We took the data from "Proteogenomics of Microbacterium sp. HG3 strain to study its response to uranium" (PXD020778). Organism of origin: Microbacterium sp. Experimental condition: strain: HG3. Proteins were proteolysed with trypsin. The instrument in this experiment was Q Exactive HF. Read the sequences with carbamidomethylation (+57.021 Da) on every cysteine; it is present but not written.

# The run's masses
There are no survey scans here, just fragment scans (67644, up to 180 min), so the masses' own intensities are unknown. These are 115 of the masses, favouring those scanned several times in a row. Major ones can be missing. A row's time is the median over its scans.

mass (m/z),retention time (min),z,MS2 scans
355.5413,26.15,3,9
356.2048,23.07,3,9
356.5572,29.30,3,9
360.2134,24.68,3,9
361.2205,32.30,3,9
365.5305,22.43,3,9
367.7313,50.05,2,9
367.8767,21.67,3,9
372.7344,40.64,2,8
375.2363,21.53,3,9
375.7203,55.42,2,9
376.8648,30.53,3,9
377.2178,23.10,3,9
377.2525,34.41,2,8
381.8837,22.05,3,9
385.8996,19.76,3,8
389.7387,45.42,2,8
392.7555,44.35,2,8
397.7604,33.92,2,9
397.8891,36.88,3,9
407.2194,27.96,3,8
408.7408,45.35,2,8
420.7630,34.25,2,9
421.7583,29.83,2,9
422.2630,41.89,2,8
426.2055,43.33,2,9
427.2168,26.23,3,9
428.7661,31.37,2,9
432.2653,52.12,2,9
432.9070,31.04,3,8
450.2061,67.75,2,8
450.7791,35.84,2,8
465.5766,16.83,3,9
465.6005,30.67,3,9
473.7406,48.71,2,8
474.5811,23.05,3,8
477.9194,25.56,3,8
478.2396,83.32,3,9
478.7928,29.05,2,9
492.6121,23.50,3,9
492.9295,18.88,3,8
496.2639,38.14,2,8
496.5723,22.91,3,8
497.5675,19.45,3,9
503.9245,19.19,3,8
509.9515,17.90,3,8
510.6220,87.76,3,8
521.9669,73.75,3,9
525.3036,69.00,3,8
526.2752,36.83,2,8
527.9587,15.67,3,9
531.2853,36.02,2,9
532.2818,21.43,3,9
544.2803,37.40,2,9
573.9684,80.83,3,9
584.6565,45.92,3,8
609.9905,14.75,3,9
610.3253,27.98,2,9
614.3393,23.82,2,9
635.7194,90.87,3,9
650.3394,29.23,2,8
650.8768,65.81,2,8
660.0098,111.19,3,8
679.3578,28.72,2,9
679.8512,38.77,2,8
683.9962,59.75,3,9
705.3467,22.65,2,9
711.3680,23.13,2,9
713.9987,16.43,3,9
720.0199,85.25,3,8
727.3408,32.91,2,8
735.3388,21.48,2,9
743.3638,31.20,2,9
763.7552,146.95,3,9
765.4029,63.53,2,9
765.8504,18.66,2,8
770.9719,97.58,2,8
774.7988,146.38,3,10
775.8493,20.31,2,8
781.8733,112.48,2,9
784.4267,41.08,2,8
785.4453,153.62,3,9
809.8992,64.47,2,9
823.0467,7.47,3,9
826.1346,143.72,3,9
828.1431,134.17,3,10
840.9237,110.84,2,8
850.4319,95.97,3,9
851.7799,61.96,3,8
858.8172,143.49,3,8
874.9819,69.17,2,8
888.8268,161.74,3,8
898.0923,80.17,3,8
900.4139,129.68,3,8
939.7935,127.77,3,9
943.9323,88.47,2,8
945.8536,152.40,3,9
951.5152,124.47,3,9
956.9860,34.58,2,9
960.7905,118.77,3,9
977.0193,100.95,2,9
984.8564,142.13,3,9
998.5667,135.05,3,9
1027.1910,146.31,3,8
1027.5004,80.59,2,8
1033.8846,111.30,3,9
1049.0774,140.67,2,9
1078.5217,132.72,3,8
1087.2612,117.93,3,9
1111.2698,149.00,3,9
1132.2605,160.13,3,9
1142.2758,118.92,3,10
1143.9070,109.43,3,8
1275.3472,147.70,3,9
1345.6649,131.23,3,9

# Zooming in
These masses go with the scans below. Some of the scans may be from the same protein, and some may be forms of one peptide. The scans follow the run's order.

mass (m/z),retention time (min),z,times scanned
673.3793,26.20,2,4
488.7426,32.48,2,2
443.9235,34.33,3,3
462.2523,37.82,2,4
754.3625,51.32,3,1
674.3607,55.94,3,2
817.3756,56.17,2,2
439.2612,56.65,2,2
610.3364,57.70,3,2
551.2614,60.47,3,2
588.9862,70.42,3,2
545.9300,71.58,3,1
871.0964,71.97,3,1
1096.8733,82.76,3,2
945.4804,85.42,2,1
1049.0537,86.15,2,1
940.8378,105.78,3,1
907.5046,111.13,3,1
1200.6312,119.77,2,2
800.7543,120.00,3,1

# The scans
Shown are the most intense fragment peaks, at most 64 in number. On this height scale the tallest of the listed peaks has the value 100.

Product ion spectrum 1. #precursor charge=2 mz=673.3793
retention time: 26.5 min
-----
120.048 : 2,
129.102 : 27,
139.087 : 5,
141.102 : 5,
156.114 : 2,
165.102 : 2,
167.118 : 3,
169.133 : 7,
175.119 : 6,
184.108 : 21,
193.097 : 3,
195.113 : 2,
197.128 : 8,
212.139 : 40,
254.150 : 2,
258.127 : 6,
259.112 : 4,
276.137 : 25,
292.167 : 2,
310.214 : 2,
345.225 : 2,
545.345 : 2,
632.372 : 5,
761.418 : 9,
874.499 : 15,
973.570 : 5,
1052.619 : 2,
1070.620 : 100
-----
Peak assignments:
a1	120.048
PV-CO internal	169.133
y1	175.119
PV internal	197.128
b2-CH4SO	212.139
b2-H2O	258.127
b2-NH3	259.112
b2	276.137
PVI internal	310.214
y3	345.225
y5	545.345
y6	632.372
y7	761.418
y8	874.499
y9	973.570
y10-H2O	1052.619
y10	1070.620
Best match: M(ox)KPVIESTVGIR
Certainty: 99%

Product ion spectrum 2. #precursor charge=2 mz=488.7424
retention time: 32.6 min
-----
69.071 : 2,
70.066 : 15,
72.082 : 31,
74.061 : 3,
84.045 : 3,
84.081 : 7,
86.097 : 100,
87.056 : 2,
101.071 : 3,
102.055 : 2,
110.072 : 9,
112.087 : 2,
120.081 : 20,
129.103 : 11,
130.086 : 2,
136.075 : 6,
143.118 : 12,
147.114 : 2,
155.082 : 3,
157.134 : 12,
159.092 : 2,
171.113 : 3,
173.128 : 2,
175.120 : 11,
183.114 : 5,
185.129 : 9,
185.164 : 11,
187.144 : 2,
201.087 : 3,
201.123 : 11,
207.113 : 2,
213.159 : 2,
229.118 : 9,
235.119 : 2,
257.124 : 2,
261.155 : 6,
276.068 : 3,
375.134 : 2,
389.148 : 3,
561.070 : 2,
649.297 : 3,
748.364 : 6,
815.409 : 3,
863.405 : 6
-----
Peak assignments:
V immonium	72.082
K-NH3 immonium	84.081
L/I immonium	86.097
N immonium	87.056
y1-H2O	129.103
y1-NH3	130.086
y1	147.114
a2	201.123
b2	229.118
y2	261.155
DVC internal	375.134
CDI internal	389.148
y5	649.297
y6	748.364
Best match: LDVCDINK
Certainty: 99%

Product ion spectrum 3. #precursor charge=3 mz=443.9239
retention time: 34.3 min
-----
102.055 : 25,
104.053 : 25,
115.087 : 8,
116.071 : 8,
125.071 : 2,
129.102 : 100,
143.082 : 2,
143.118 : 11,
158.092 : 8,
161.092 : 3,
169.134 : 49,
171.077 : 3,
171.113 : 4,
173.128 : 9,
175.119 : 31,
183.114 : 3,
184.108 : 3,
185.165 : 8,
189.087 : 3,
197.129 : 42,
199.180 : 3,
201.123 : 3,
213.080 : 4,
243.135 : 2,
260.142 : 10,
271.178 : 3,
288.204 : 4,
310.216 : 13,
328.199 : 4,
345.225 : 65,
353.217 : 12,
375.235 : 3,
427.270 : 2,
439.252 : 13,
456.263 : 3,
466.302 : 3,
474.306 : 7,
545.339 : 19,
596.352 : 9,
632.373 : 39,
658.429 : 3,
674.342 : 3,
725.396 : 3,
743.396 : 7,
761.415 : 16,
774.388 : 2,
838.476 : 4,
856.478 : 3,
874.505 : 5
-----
Against scan 1, the neutral mass is about 15.99 Da lighter. Shared peaks include that scan's y1, y3, y5, y6, y7 and y8. Shifted by that mass: scan 1's b2 to 260.142.
Peak assignments:
E immonium	102.055
M immonium	104.053
y1-NH3	158.092
y1	175.119
b2	260.142
y2-NH3	271.178
y2	288.204
y3-NH3	328.199
y3	345.225
y4-NH3	427.270
PVIE internal	439.252
b4	456.263
y5	545.339
y6	632.373
y7-H2O	743.396
y7	761.415
y8-H2O	856.478
y8	874.505
Best match: MKPVIESTVGIR
Certainty: 99%

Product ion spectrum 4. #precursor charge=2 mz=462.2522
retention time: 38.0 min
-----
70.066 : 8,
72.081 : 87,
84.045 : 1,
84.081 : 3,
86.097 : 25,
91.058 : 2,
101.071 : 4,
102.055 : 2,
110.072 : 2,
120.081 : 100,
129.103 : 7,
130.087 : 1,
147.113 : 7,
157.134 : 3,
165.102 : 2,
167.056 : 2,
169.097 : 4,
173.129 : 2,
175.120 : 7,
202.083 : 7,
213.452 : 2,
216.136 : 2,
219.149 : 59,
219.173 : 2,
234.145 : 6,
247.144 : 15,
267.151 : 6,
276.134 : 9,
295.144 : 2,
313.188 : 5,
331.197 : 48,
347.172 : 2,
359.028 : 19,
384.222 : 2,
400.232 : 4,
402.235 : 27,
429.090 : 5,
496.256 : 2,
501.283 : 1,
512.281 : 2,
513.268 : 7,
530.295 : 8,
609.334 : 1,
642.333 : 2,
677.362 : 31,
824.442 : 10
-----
Peak assignments:
P immonium	70.066
V immonium	72.081
Q-NH3 immonium	84.045
K-NH3 immonium	84.081
Q immonium	101.071
F immonium	120.081
y1-H2O	129.103
y1-NH3	130.087
y1	147.113
AP internal	169.097
y2-H2O	216.136
a2	219.149
y2	234.145
b2	247.144
FF-CO internal	267.151
FQ internal	276.134
FF internal	295.144
y3-H2O	313.188
y3	331.197
FQA internal	347.172
y4-H2O	384.222
y4	402.235
y5-H2O	512.281
y5-NH3	513.268
y5	530.295
y6	677.362
Best match: VFFQAPSK
Certainty: 99%
Source protein: Oligoribonuclease (orn, A0ACD4B1E9, Microbacterium maritypicum)

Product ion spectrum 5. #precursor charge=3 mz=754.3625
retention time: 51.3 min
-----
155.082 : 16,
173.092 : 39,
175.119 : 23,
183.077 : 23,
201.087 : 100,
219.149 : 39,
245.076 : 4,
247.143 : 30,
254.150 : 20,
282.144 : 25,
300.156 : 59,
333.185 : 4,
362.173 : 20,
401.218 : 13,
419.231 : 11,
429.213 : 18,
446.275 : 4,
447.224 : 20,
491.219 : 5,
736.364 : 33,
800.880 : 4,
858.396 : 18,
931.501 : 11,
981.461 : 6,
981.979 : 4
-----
Peak assignments:
PG internal	155.082
a2	173.092
y1	175.119
b2-H2O	183.077
b2	201.087
VF-CO internal	219.149
DE internal	245.076
VF internal	247.143
b3-H2O	282.144
b3	300.156
y3	333.185
FVD internal	362.173
a4	419.231
b4-H2O	429.213
y4	446.275
b4	447.224
y14++	736.364
y15++	800.880
y16++	858.396
y8	931.501
y18++	981.461
Best match: EAVFVDEPGPSSDEAREIASR
Certainty: 99%
Source protein: Oligoribonuclease (orn, A0ACD4B1E9, Microbacterium maritypicum)

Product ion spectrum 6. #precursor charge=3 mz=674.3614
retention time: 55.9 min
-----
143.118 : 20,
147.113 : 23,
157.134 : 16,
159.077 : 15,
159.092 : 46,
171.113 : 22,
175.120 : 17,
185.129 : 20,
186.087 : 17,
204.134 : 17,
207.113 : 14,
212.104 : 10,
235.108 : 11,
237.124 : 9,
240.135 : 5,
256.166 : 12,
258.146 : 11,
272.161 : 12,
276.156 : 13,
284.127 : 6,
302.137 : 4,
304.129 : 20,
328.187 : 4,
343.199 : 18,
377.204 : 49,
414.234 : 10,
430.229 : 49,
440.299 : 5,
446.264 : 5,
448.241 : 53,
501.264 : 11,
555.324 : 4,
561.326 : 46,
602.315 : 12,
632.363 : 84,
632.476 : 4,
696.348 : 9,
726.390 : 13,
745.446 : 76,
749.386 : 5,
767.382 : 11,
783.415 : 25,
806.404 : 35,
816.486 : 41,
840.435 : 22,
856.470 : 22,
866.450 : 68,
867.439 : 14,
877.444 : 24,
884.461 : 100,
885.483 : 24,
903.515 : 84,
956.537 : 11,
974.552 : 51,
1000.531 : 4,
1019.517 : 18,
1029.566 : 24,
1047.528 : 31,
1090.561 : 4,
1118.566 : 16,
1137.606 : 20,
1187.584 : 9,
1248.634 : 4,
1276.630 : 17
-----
Peak assignments:
a2	143.118
y1	147.113
AI-CO internal	157.134
GT internal	159.077
b2	171.113
AI internal	185.129
YA-CO internal	207.113
YA internal	235.108
ALA internal	256.166
y2-H2O	258.146
y5-H2O++	272.161
y2	276.156
ATE-H2O internal	284.127
ATE internal	302.137
ASAL internal	343.199
y3	377.204
y4-H2O	430.229
b4	440.299
y4	448.241
b5	555.324
y5	561.326
y6	632.363
b7	726.390
y7	745.446
b8	783.415
y8	816.486
a9	856.470
b9-H2O	866.450
b9-NH3	867.439
b9	884.461
y9	903.515
y10-H2O	956.537
y10	974.552
b10	1047.528
a11	1090.561
b11	1118.566
y11	1137.606
b12-H2O	1187.584
a13	1248.634
b13	1276.630
Best match: VAIRDGNGTYASALAIATEK
Certainty: 99%

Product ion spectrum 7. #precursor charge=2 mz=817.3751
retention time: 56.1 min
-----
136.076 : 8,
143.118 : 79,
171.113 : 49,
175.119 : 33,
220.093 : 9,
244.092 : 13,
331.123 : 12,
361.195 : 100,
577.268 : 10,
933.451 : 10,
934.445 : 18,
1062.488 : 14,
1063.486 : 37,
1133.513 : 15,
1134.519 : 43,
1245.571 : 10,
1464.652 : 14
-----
Peak assignments:
a2	143.118
b2	171.113
y1	175.119
DQ internal	244.092
SDQ internal	331.123
y2	361.195
y4	577.268
y8	933.451
y9	1062.488
y10	1133.513
Best match: AVSDQAEDGALTDWR
Certainty: 99%
Source protein: Nucleoside phosphorylase (F6W70_13165, A0AAD3X2L2, Microbacterium maritypicum)

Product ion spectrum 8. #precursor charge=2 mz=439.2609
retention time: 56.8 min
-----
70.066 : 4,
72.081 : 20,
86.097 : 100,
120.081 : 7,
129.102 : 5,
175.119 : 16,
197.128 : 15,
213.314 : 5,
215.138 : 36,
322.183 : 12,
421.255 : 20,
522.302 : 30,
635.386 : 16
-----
Peak assignments:
V immonium	72.081
L/I immonium	86.097
F immonium	120.081
y1	175.119
a2	215.138
y2	322.183
y3	421.255
y4	522.302
y5	635.386
Best match: EIITVFR
Certainty: 95%
Source protein: TetR/AcrR family transcriptional regulator (NMQ05_05460, A0ACD4B910, Microbacterium maritypicum)

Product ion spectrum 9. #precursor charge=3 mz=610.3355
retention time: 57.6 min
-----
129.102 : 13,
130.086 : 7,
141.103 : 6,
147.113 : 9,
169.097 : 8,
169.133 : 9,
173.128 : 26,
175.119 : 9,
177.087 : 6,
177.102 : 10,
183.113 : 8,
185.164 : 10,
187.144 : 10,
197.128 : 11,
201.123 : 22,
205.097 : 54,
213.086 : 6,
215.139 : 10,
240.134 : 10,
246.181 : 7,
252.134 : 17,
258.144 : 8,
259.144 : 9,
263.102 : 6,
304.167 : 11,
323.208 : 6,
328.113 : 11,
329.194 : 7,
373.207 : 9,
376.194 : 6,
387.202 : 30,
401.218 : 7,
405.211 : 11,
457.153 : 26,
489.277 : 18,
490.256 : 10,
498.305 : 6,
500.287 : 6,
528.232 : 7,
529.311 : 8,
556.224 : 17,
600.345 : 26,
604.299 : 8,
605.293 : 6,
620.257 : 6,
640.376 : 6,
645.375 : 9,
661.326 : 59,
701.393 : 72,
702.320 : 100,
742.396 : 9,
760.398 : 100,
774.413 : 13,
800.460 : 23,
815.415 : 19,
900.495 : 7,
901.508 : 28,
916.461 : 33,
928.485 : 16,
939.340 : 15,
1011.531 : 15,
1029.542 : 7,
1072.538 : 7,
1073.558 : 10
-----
Peak assignments:
y2	177.087
y3-H2O	258.144
TAR internal	329.194
y4	373.207
b4	498.305
y5	529.311
y6	600.345
b5	645.375
y7	701.393
b6-H2O	742.396
b6	760.398
y8	800.460
a8	900.495
y9	901.508
b8	928.485
b9-H2O	1011.531
b9	1029.542
Best match: ERIVFDPATVTARPVAS
Certainty: 99%

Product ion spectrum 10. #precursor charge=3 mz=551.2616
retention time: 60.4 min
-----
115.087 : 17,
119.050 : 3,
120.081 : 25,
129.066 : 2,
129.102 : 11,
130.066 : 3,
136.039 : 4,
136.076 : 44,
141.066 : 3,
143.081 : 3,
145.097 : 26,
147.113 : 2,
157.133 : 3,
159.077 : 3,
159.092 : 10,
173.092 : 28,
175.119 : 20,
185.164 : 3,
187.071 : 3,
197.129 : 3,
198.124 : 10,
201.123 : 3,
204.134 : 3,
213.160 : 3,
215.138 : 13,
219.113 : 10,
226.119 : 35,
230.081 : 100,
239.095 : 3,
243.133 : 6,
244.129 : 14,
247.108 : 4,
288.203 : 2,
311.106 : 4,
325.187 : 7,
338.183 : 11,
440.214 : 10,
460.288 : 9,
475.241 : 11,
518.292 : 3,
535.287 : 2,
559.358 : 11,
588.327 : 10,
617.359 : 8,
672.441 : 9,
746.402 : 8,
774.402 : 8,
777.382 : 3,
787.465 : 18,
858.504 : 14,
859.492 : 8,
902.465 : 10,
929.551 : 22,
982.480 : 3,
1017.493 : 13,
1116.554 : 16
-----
Peak assignments:
Y immonium	136.076
W immonium	159.092
y1	175.119
b2-CH4SO	247.108
b2	311.106
PQV internal	325.187
y2	338.183
PQVD internal	440.214
y3	475.241
y4	588.327
y5	774.402
y6	902.465
y7	1017.493
y8	1116.554
Best match: YM(ox)PQVDQWLHYR
Certainty: 99%
Source protein: Oligoribonuclease (orn, A0ACD4B1E9, Microbacterium maritypicum)

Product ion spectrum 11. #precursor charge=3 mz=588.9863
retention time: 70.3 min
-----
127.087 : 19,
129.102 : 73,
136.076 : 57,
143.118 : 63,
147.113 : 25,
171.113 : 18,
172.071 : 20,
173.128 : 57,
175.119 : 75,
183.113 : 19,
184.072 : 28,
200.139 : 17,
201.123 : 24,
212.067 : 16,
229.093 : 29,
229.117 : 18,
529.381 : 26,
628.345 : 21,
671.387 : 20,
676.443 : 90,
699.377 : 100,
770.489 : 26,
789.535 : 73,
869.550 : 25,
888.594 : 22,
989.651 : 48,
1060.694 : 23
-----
Peak assignments:
NG internal	172.071
TV-CO internal	173.128
y1	175.119
TV-H2O internal	183.113
y3-NH3++	200.139
TV internal	201.123
b2-NH3	212.067
b2	229.093
y4	529.381
y5	676.443
y6	789.535
y7	888.594
y8	989.651
y9	1060.694
Best match: NNGNMSSATVLFILKR
Certainty: 99%

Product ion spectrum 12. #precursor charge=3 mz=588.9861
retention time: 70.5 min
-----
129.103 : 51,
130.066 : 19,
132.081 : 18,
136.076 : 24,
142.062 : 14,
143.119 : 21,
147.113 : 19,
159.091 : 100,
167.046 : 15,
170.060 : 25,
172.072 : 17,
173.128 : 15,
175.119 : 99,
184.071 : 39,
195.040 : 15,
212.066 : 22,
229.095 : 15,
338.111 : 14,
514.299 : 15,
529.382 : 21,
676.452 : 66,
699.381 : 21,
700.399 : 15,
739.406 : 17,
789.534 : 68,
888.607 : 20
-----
Same precursor as scan 11 and at about the same time. The peaks in common include that scan's b2, y1, y4, y5, y6 and y7.
Peak assignments:
y1	175.119
b2-NH3	212.066
b2	229.095
y4	529.382
y5	676.452
y6	789.534
y7	888.607
Best match: NNGNMSSATVLFILKR
Certainty: 90%

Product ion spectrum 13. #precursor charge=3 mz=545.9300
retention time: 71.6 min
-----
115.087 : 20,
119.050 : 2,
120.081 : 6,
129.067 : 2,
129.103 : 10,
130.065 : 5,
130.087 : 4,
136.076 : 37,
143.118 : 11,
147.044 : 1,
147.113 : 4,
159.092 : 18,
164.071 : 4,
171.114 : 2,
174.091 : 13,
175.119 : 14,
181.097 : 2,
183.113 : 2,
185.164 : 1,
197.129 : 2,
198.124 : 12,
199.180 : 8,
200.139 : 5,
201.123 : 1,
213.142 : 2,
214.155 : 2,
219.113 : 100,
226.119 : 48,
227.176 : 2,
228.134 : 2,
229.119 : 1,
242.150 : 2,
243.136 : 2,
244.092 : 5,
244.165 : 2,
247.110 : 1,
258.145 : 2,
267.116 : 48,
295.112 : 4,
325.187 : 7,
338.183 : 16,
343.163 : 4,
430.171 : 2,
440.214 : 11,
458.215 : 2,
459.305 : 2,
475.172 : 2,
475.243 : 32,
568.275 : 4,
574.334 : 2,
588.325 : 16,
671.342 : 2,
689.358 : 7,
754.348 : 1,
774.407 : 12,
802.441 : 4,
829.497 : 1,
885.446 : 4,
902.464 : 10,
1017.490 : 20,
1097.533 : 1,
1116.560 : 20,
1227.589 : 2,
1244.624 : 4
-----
Compared with scan 10, this peptide measures about 15.99 Da lighter. Recurring here: scan 10's y1, y2, y3, y4, y5, y6, y7 and y8. Moved by the same mass: that scan's b2 to 295.112.
Peak assignments:
Y immonium	136.076
W immonium	159.092
y1	175.119
PQ-CO internal	198.124
QV-CO internal	200.139
PQ internal	226.119
QV internal	228.134
DQ internal	244.092
a2	267.116
b2	295.112
PQV internal	325.187
y2	338.183
QVD internal	343.163
DQW internal	430.171
PQVD internal	440.214
y3-NH3	458.215
y3	475.243
PQVDQ internal	568.275
y4	588.325
y10++	671.342
PQVDQW internal	754.348
y5	774.407
y6-NH3	885.446
y6	902.464
y7	1017.490
y8	1116.560
y9-NH3	1227.589
y9	1244.624
Best match: YMPQVDQWLHYR
Certainty: 99%
Source protein: Oligoribonuclease (orn, A0ACD4B1E9, Microbacterium maritypicum)

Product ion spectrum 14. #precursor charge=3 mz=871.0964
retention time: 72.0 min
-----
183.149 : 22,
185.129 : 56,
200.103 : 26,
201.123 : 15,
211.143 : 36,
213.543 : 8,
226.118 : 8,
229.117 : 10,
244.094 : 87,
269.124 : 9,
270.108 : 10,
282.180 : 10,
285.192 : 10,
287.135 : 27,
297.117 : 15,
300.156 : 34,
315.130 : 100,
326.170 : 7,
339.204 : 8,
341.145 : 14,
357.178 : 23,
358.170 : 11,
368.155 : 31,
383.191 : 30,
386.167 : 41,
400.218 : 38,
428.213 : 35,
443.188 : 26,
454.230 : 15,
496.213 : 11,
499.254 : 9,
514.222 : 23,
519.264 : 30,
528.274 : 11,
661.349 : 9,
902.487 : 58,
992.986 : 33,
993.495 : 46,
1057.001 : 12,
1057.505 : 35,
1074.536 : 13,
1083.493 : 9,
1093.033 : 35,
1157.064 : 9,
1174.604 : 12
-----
Peak assignments:
b2	185.129
GAA internal	200.103
GAP internal	226.118
ADG internal	244.094
APL internal	282.180
b3	300.156
ADGA internal	315.130
GAPL internal	339.204
b4	357.178
a5	400.218
b5	428.213
b6	499.254
y6	661.349
y8	902.487
y18++	992.986
y18++ M+1	993.495
y10-NH3	1057.505
y10	1074.536
Best match: IADGAAGAPLAWGDDRGDLQVVACGR
Certainty: 90%

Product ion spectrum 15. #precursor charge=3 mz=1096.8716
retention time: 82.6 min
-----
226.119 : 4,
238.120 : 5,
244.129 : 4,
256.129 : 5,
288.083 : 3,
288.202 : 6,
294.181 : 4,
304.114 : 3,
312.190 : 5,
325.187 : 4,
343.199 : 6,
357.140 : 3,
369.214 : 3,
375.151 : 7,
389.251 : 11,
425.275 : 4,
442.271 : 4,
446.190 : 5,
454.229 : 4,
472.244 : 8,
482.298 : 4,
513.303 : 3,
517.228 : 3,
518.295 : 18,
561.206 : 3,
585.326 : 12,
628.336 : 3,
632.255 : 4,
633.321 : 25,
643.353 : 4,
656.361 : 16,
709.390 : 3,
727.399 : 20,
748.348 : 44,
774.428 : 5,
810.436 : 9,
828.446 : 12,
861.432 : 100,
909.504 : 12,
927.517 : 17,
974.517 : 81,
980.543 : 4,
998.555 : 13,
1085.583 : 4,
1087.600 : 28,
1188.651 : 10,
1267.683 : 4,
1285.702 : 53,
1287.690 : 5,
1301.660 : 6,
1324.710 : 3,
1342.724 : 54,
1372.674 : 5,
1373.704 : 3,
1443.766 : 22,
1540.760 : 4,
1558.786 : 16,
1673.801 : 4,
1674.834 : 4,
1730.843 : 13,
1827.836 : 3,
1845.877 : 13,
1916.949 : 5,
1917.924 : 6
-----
Peak assignments:
TGP-H2O internal	238.120
DK internal	244.129
TGP internal	256.129
DGD internal	288.083
y2	288.202
PTL-H2O internal	294.181
STD internal	304.114
PTL internal	312.190
b3-H2O	325.187
b3	343.199
GPTL internal	369.214
ASTD internal	375.151
y3	389.251
PTLI internal	425.275
b4-H2O	454.229
b4	472.244
y4	518.295
b5	585.326
y5	633.321
y11++	643.353
b6	656.361
b7-H2O	709.390
b7	727.399
y6	748.348
b8-H2O	810.436
b8	828.446
y7	861.432
b9-H2O	909.504
b9	927.517
y8	974.517
b10-H2O	980.543
b10	998.555
b11	1085.583
y9	1087.600
y10	1188.651
y11-H2O	1267.683
y11	1285.702
b13	1301.660
y12-H2O	1324.710
y12	1342.724
y13	1443.766
b16-H2O	1540.760
y16	1730.843
b19-H2O	1827.836
y17	1845.877
Best match: VDKELAATVASTDAADGDDTGPTLILDDETIR
Certainty: 99%

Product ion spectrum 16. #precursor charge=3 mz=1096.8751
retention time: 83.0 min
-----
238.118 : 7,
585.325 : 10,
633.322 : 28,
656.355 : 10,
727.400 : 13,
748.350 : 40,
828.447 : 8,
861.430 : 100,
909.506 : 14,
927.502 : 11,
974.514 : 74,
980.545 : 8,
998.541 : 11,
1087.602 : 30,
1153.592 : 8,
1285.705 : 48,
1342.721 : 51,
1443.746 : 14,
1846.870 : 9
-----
The same precursor as scan 15 and at about the same time. Recurring here: that scan's b10, y5, y6, y7, y8, y9, y11 and y12.
Peak assignments:
b5	585.325
y5	633.322
b6	656.355
b7	727.400
y6	748.350
b8	828.447
y7	861.430
b9-H2O	909.506
y8	974.514
b10-H2O	980.545
b10	998.541
y9	1087.602
y11	1285.705
y12	1342.721
b15	1443.746
Best match: VDKELAATVASTDAADGDDTGPTLILDDETIR
Certainty: 90%

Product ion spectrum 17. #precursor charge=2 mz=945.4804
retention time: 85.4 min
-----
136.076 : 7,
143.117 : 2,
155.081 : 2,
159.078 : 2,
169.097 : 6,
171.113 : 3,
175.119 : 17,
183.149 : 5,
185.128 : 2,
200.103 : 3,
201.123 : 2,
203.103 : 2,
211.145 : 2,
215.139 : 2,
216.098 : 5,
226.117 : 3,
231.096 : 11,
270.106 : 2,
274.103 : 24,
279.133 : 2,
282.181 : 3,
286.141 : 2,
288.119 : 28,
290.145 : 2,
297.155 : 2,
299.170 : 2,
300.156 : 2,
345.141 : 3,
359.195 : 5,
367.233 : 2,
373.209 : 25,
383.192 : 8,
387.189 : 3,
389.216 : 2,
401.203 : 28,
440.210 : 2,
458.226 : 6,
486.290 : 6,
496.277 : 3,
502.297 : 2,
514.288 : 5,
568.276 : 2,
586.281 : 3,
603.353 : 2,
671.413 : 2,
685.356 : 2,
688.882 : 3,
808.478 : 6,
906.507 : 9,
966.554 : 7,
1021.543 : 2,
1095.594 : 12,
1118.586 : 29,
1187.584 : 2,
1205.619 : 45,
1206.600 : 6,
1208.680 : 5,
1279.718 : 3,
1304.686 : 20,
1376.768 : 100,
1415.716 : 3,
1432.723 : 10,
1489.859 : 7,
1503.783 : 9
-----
Peak assignments:
b2	159.078
y1	175.119
b3	274.103
GDI internal	286.141
y2	290.145
AQV internal	299.170
DIA internal	300.156
a4	359.195
b4	387.189
y3	389.216
b5-H2O	440.210
b5	458.226
y4	502.297
b6-H2O	568.276
b6	586.281
y5	603.353
b7	685.356
y8	906.507
y9	1021.543
y10	1118.586
y11	1205.619
y12	1304.686
y13-NH3	1415.716
y13	1432.723
y14	1503.783
Best match: TGDIAQVSPDGFVTIVDR
Certainty: 99%
Apparently also in the isolation window: TEGIIPAIESAHALAGALR (2+, m/z 945.53): b2 231.096, b3 288.119, b4 401.203, b5 514.288, y8 808.478, y10 966.554, y11 1095.594, y12 1208.680, y13 1279.718, y14 1376.768, y15 1489.859

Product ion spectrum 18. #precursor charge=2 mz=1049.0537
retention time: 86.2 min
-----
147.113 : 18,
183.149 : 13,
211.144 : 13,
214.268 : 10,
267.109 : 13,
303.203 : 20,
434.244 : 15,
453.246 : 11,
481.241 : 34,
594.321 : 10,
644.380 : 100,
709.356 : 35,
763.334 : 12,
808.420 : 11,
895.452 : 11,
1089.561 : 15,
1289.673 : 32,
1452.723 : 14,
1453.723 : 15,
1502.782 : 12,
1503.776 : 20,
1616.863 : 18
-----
Peak assignments: nothing assigned
Best match: no reliable match
Several fragments fit a peptide of similar m/z: TLEHLDVSLETVDPIMGVK (2+, m/z 1048.55): y1 147.113, y3 303.203, y4 434.244, b4 481.241, b5 594.321, y6 644.380, b6 709.356, b7 808.420, b8 895.452, b13 1452.723, y14 1502.782

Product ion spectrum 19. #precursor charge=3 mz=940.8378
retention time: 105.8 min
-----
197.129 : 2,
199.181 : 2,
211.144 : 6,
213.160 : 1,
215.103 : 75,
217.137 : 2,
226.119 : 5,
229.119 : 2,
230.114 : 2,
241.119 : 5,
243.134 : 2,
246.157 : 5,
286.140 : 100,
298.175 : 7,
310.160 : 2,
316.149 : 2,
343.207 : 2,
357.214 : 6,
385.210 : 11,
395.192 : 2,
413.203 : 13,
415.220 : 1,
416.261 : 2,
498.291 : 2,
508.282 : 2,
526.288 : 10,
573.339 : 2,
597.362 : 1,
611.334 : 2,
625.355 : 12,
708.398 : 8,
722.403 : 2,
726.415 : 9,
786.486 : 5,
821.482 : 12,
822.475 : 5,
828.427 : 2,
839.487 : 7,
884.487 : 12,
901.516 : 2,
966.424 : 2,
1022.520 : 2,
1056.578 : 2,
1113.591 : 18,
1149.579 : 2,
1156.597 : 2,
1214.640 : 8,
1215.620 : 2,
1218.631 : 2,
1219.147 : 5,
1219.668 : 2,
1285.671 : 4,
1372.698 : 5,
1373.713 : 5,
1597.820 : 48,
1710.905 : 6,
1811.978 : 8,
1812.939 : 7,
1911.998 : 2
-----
Peak assignments:
VP internal	197.129
PL internal	211.144
LV internal	213.160
b2	215.103
PQ internal	226.119
DL internal	229.119
IE internal	243.134
y2	246.157
b3	286.140
PLS internal	298.175
LSD internal	316.149
a4	357.214
b4	385.210
PLSD internal	413.203
SDLV internal	415.220
y4	416.261
PLSDL internal	526.288
PLSDLV internal	625.355
y7	786.486
y8-NH3	884.487
y8	901.516
y10	1113.591
y11	1214.640
y12	1285.671
y13	1372.698
y13 M+1	1373.713
y15	1597.820
y16	1710.905
Best match: DVAVPLSDLVTLPQSATPDDIEKAVAR
Certainty: 99%

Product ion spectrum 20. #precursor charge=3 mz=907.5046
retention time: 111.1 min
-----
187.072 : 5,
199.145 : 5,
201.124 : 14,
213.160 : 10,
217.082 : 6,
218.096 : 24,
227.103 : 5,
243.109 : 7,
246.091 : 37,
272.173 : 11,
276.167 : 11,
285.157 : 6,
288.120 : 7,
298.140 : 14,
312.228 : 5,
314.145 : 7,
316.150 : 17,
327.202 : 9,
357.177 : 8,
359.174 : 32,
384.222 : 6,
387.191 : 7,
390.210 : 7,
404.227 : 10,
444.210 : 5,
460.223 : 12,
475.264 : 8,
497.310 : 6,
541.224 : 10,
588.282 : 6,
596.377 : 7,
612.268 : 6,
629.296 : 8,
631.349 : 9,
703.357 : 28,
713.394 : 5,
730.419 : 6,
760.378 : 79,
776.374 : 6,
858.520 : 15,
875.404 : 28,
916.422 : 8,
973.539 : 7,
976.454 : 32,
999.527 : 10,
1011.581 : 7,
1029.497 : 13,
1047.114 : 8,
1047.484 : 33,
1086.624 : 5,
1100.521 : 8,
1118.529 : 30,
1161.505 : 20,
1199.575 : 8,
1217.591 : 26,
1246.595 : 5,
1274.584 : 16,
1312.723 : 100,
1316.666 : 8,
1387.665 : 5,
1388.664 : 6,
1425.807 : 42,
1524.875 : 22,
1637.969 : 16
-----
Peak assignments:
b2	201.124
AGN internal	243.109
GLN internal	285.157
TDA internal	288.120
b3-H2O	298.140
VLV internal	312.228
AGNA internal	314.145
b3	316.150
LNV internal	327.202
GLNV internal	384.222
b4	387.191
y4	390.210
b5	444.210
b6-NH3	541.224
b7-NH3	612.268
b7	629.296
y6	631.349
y13++	713.394
y7	730.419
y8	858.520
y9	973.539
y10	1086.624
y12	1312.723
y13	1425.807
y14	1524.875
y15	1637.969
Best match: VTDAGNAAGLNVLVLPELDKVLQGASR
Certainty: 99%

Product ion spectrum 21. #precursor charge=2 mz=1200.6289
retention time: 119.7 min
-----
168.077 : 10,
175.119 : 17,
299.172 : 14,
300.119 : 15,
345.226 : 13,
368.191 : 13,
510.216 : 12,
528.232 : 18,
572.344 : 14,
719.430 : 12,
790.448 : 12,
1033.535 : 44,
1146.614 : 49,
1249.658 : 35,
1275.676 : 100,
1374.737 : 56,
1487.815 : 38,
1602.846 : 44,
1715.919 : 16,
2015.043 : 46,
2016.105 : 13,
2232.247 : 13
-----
Peak assignments:
b2-H2O	168.077
y1	175.119
b3	299.172
PSD internal	300.119
y3	345.226
b4-H2O	368.191
PSDLD internal	528.232
y6	572.344
y7	719.430
y8	790.448
y10	1033.535
y11	1146.614
y12	1275.676
y13	1374.737
y14	1487.815
y15	1602.846
y16	1715.919
y19	2015.043
Best match: QGISPSDLDLVEINEAFGAVVAR
Certainty: 99%

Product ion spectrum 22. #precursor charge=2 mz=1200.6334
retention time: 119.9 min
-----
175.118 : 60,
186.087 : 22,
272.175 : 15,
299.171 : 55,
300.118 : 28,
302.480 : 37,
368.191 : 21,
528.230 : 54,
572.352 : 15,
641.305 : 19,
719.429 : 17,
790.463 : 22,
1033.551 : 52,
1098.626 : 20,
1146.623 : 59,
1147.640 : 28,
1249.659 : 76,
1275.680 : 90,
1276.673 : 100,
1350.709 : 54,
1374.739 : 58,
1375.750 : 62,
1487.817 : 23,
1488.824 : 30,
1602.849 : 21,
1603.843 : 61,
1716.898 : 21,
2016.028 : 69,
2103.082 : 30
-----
Same precursor as scan 21 and at about the same time. Recurring here: scan 21's y7, y8, y10, y11, y12, y13, y14 and y15.
Peak assignments:
y1	175.118
b2	186.087
b3	299.171
PSD internal	300.118
b4-H2O	368.191
PSDLD internal	528.230
y6	572.352
y7	719.429
y8	790.463
y10	1033.551
y11	1146.623
y12	1275.680
y12 M+1	1276.673
y13	1374.739
y13 M+1	1375.750
y14	1487.817
y14 M+1	1488.824
y15	1602.849
Best match: QGISPSDLDLVEINEAFGAVVAR
Certainty: 90%

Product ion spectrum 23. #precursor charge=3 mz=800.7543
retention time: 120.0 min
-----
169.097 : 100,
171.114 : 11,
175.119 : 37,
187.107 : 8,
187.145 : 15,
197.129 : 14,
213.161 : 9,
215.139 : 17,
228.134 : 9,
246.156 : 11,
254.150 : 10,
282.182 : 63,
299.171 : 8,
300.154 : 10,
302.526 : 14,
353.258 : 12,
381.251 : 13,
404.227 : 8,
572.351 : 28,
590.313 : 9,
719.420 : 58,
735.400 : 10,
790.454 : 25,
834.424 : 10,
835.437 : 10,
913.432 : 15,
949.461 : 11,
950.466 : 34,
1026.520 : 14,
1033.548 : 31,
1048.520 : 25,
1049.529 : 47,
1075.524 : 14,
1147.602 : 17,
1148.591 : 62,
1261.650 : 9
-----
Same neutral mass as scan 21, in a different charge state and at about the same time. The peaks in common include scan 21's b3, y1, y6, y7, y8 and y10.
Peak assignments:
y1	175.119
GAV internal	228.134
y2	246.156
b3	299.171
y6	572.351
y7	719.420
y14-H2O++	735.400
y8	790.454
b9	913.432
b10	1026.520
y10	1033.548
Best match: QGISPSDLDLVEINEAFGAVVAR
Certainty: 90%
Apparently also in the isolation window: AVPAIVVDMLWSAAR (2+, m/z 799.94): b2 171.114, y4 404.227, y7 834.424, y8 949.461, y9 1048.520

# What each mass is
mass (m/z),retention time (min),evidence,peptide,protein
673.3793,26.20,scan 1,M(ox)KPVIESTVGIR,-
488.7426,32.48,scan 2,LDVCDINK,-
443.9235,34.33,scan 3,MKPVIESTVGIR,-
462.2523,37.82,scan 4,VFFQAPSK,orn
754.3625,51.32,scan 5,EAVFVDEPGPSSDEAREIASR,orn
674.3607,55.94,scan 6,VAIRDGNGTYASALAIATEK,-
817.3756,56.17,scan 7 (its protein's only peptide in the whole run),AVSDQAEDGALTDWR,Nucleoside phosphorylase (A0AAD3X2L2) (rests on one peptide)
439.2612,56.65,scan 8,EIITVFR,TetR/AcrR family transcriptional regulator (A0ACD4B910)
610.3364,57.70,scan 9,ERIVFDPATVTARPVAS,-
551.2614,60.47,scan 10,YM(ox)PQVDQWLHYR,orn
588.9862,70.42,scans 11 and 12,NNGNMSSATVLFILKR,-
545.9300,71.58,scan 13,YMPQVDQWLHYR,orn
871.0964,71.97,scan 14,IADGAAGAPLAWGDDRGDLQVVACGR,-
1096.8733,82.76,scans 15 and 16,VDKELAATVASTDAADGDDTGPTLILDDETIR,-
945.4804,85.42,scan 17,TGDIAQVSPDGFVTIVDR,-
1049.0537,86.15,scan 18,no label,-
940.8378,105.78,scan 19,DVAVPLSDLVTLPQSATPDDIEKAVAR,-
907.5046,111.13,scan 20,VTDAGNAAGLNVLVLPELDKVLQGASR,-
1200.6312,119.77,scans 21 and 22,QGISPSDLDLVEINEAFGAVVAR,-
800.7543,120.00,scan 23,QGISPSDLDLVEINEAFGAVVAR,-

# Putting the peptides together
- Scans 4, 5, 10 and 13: 3 peptides of Oligoribonuclease (orn, A0ACD4B1E9, Microbacterium maritypicum). These scans cover residues 121-132, 150-157 and 179-199 of its 208 residues.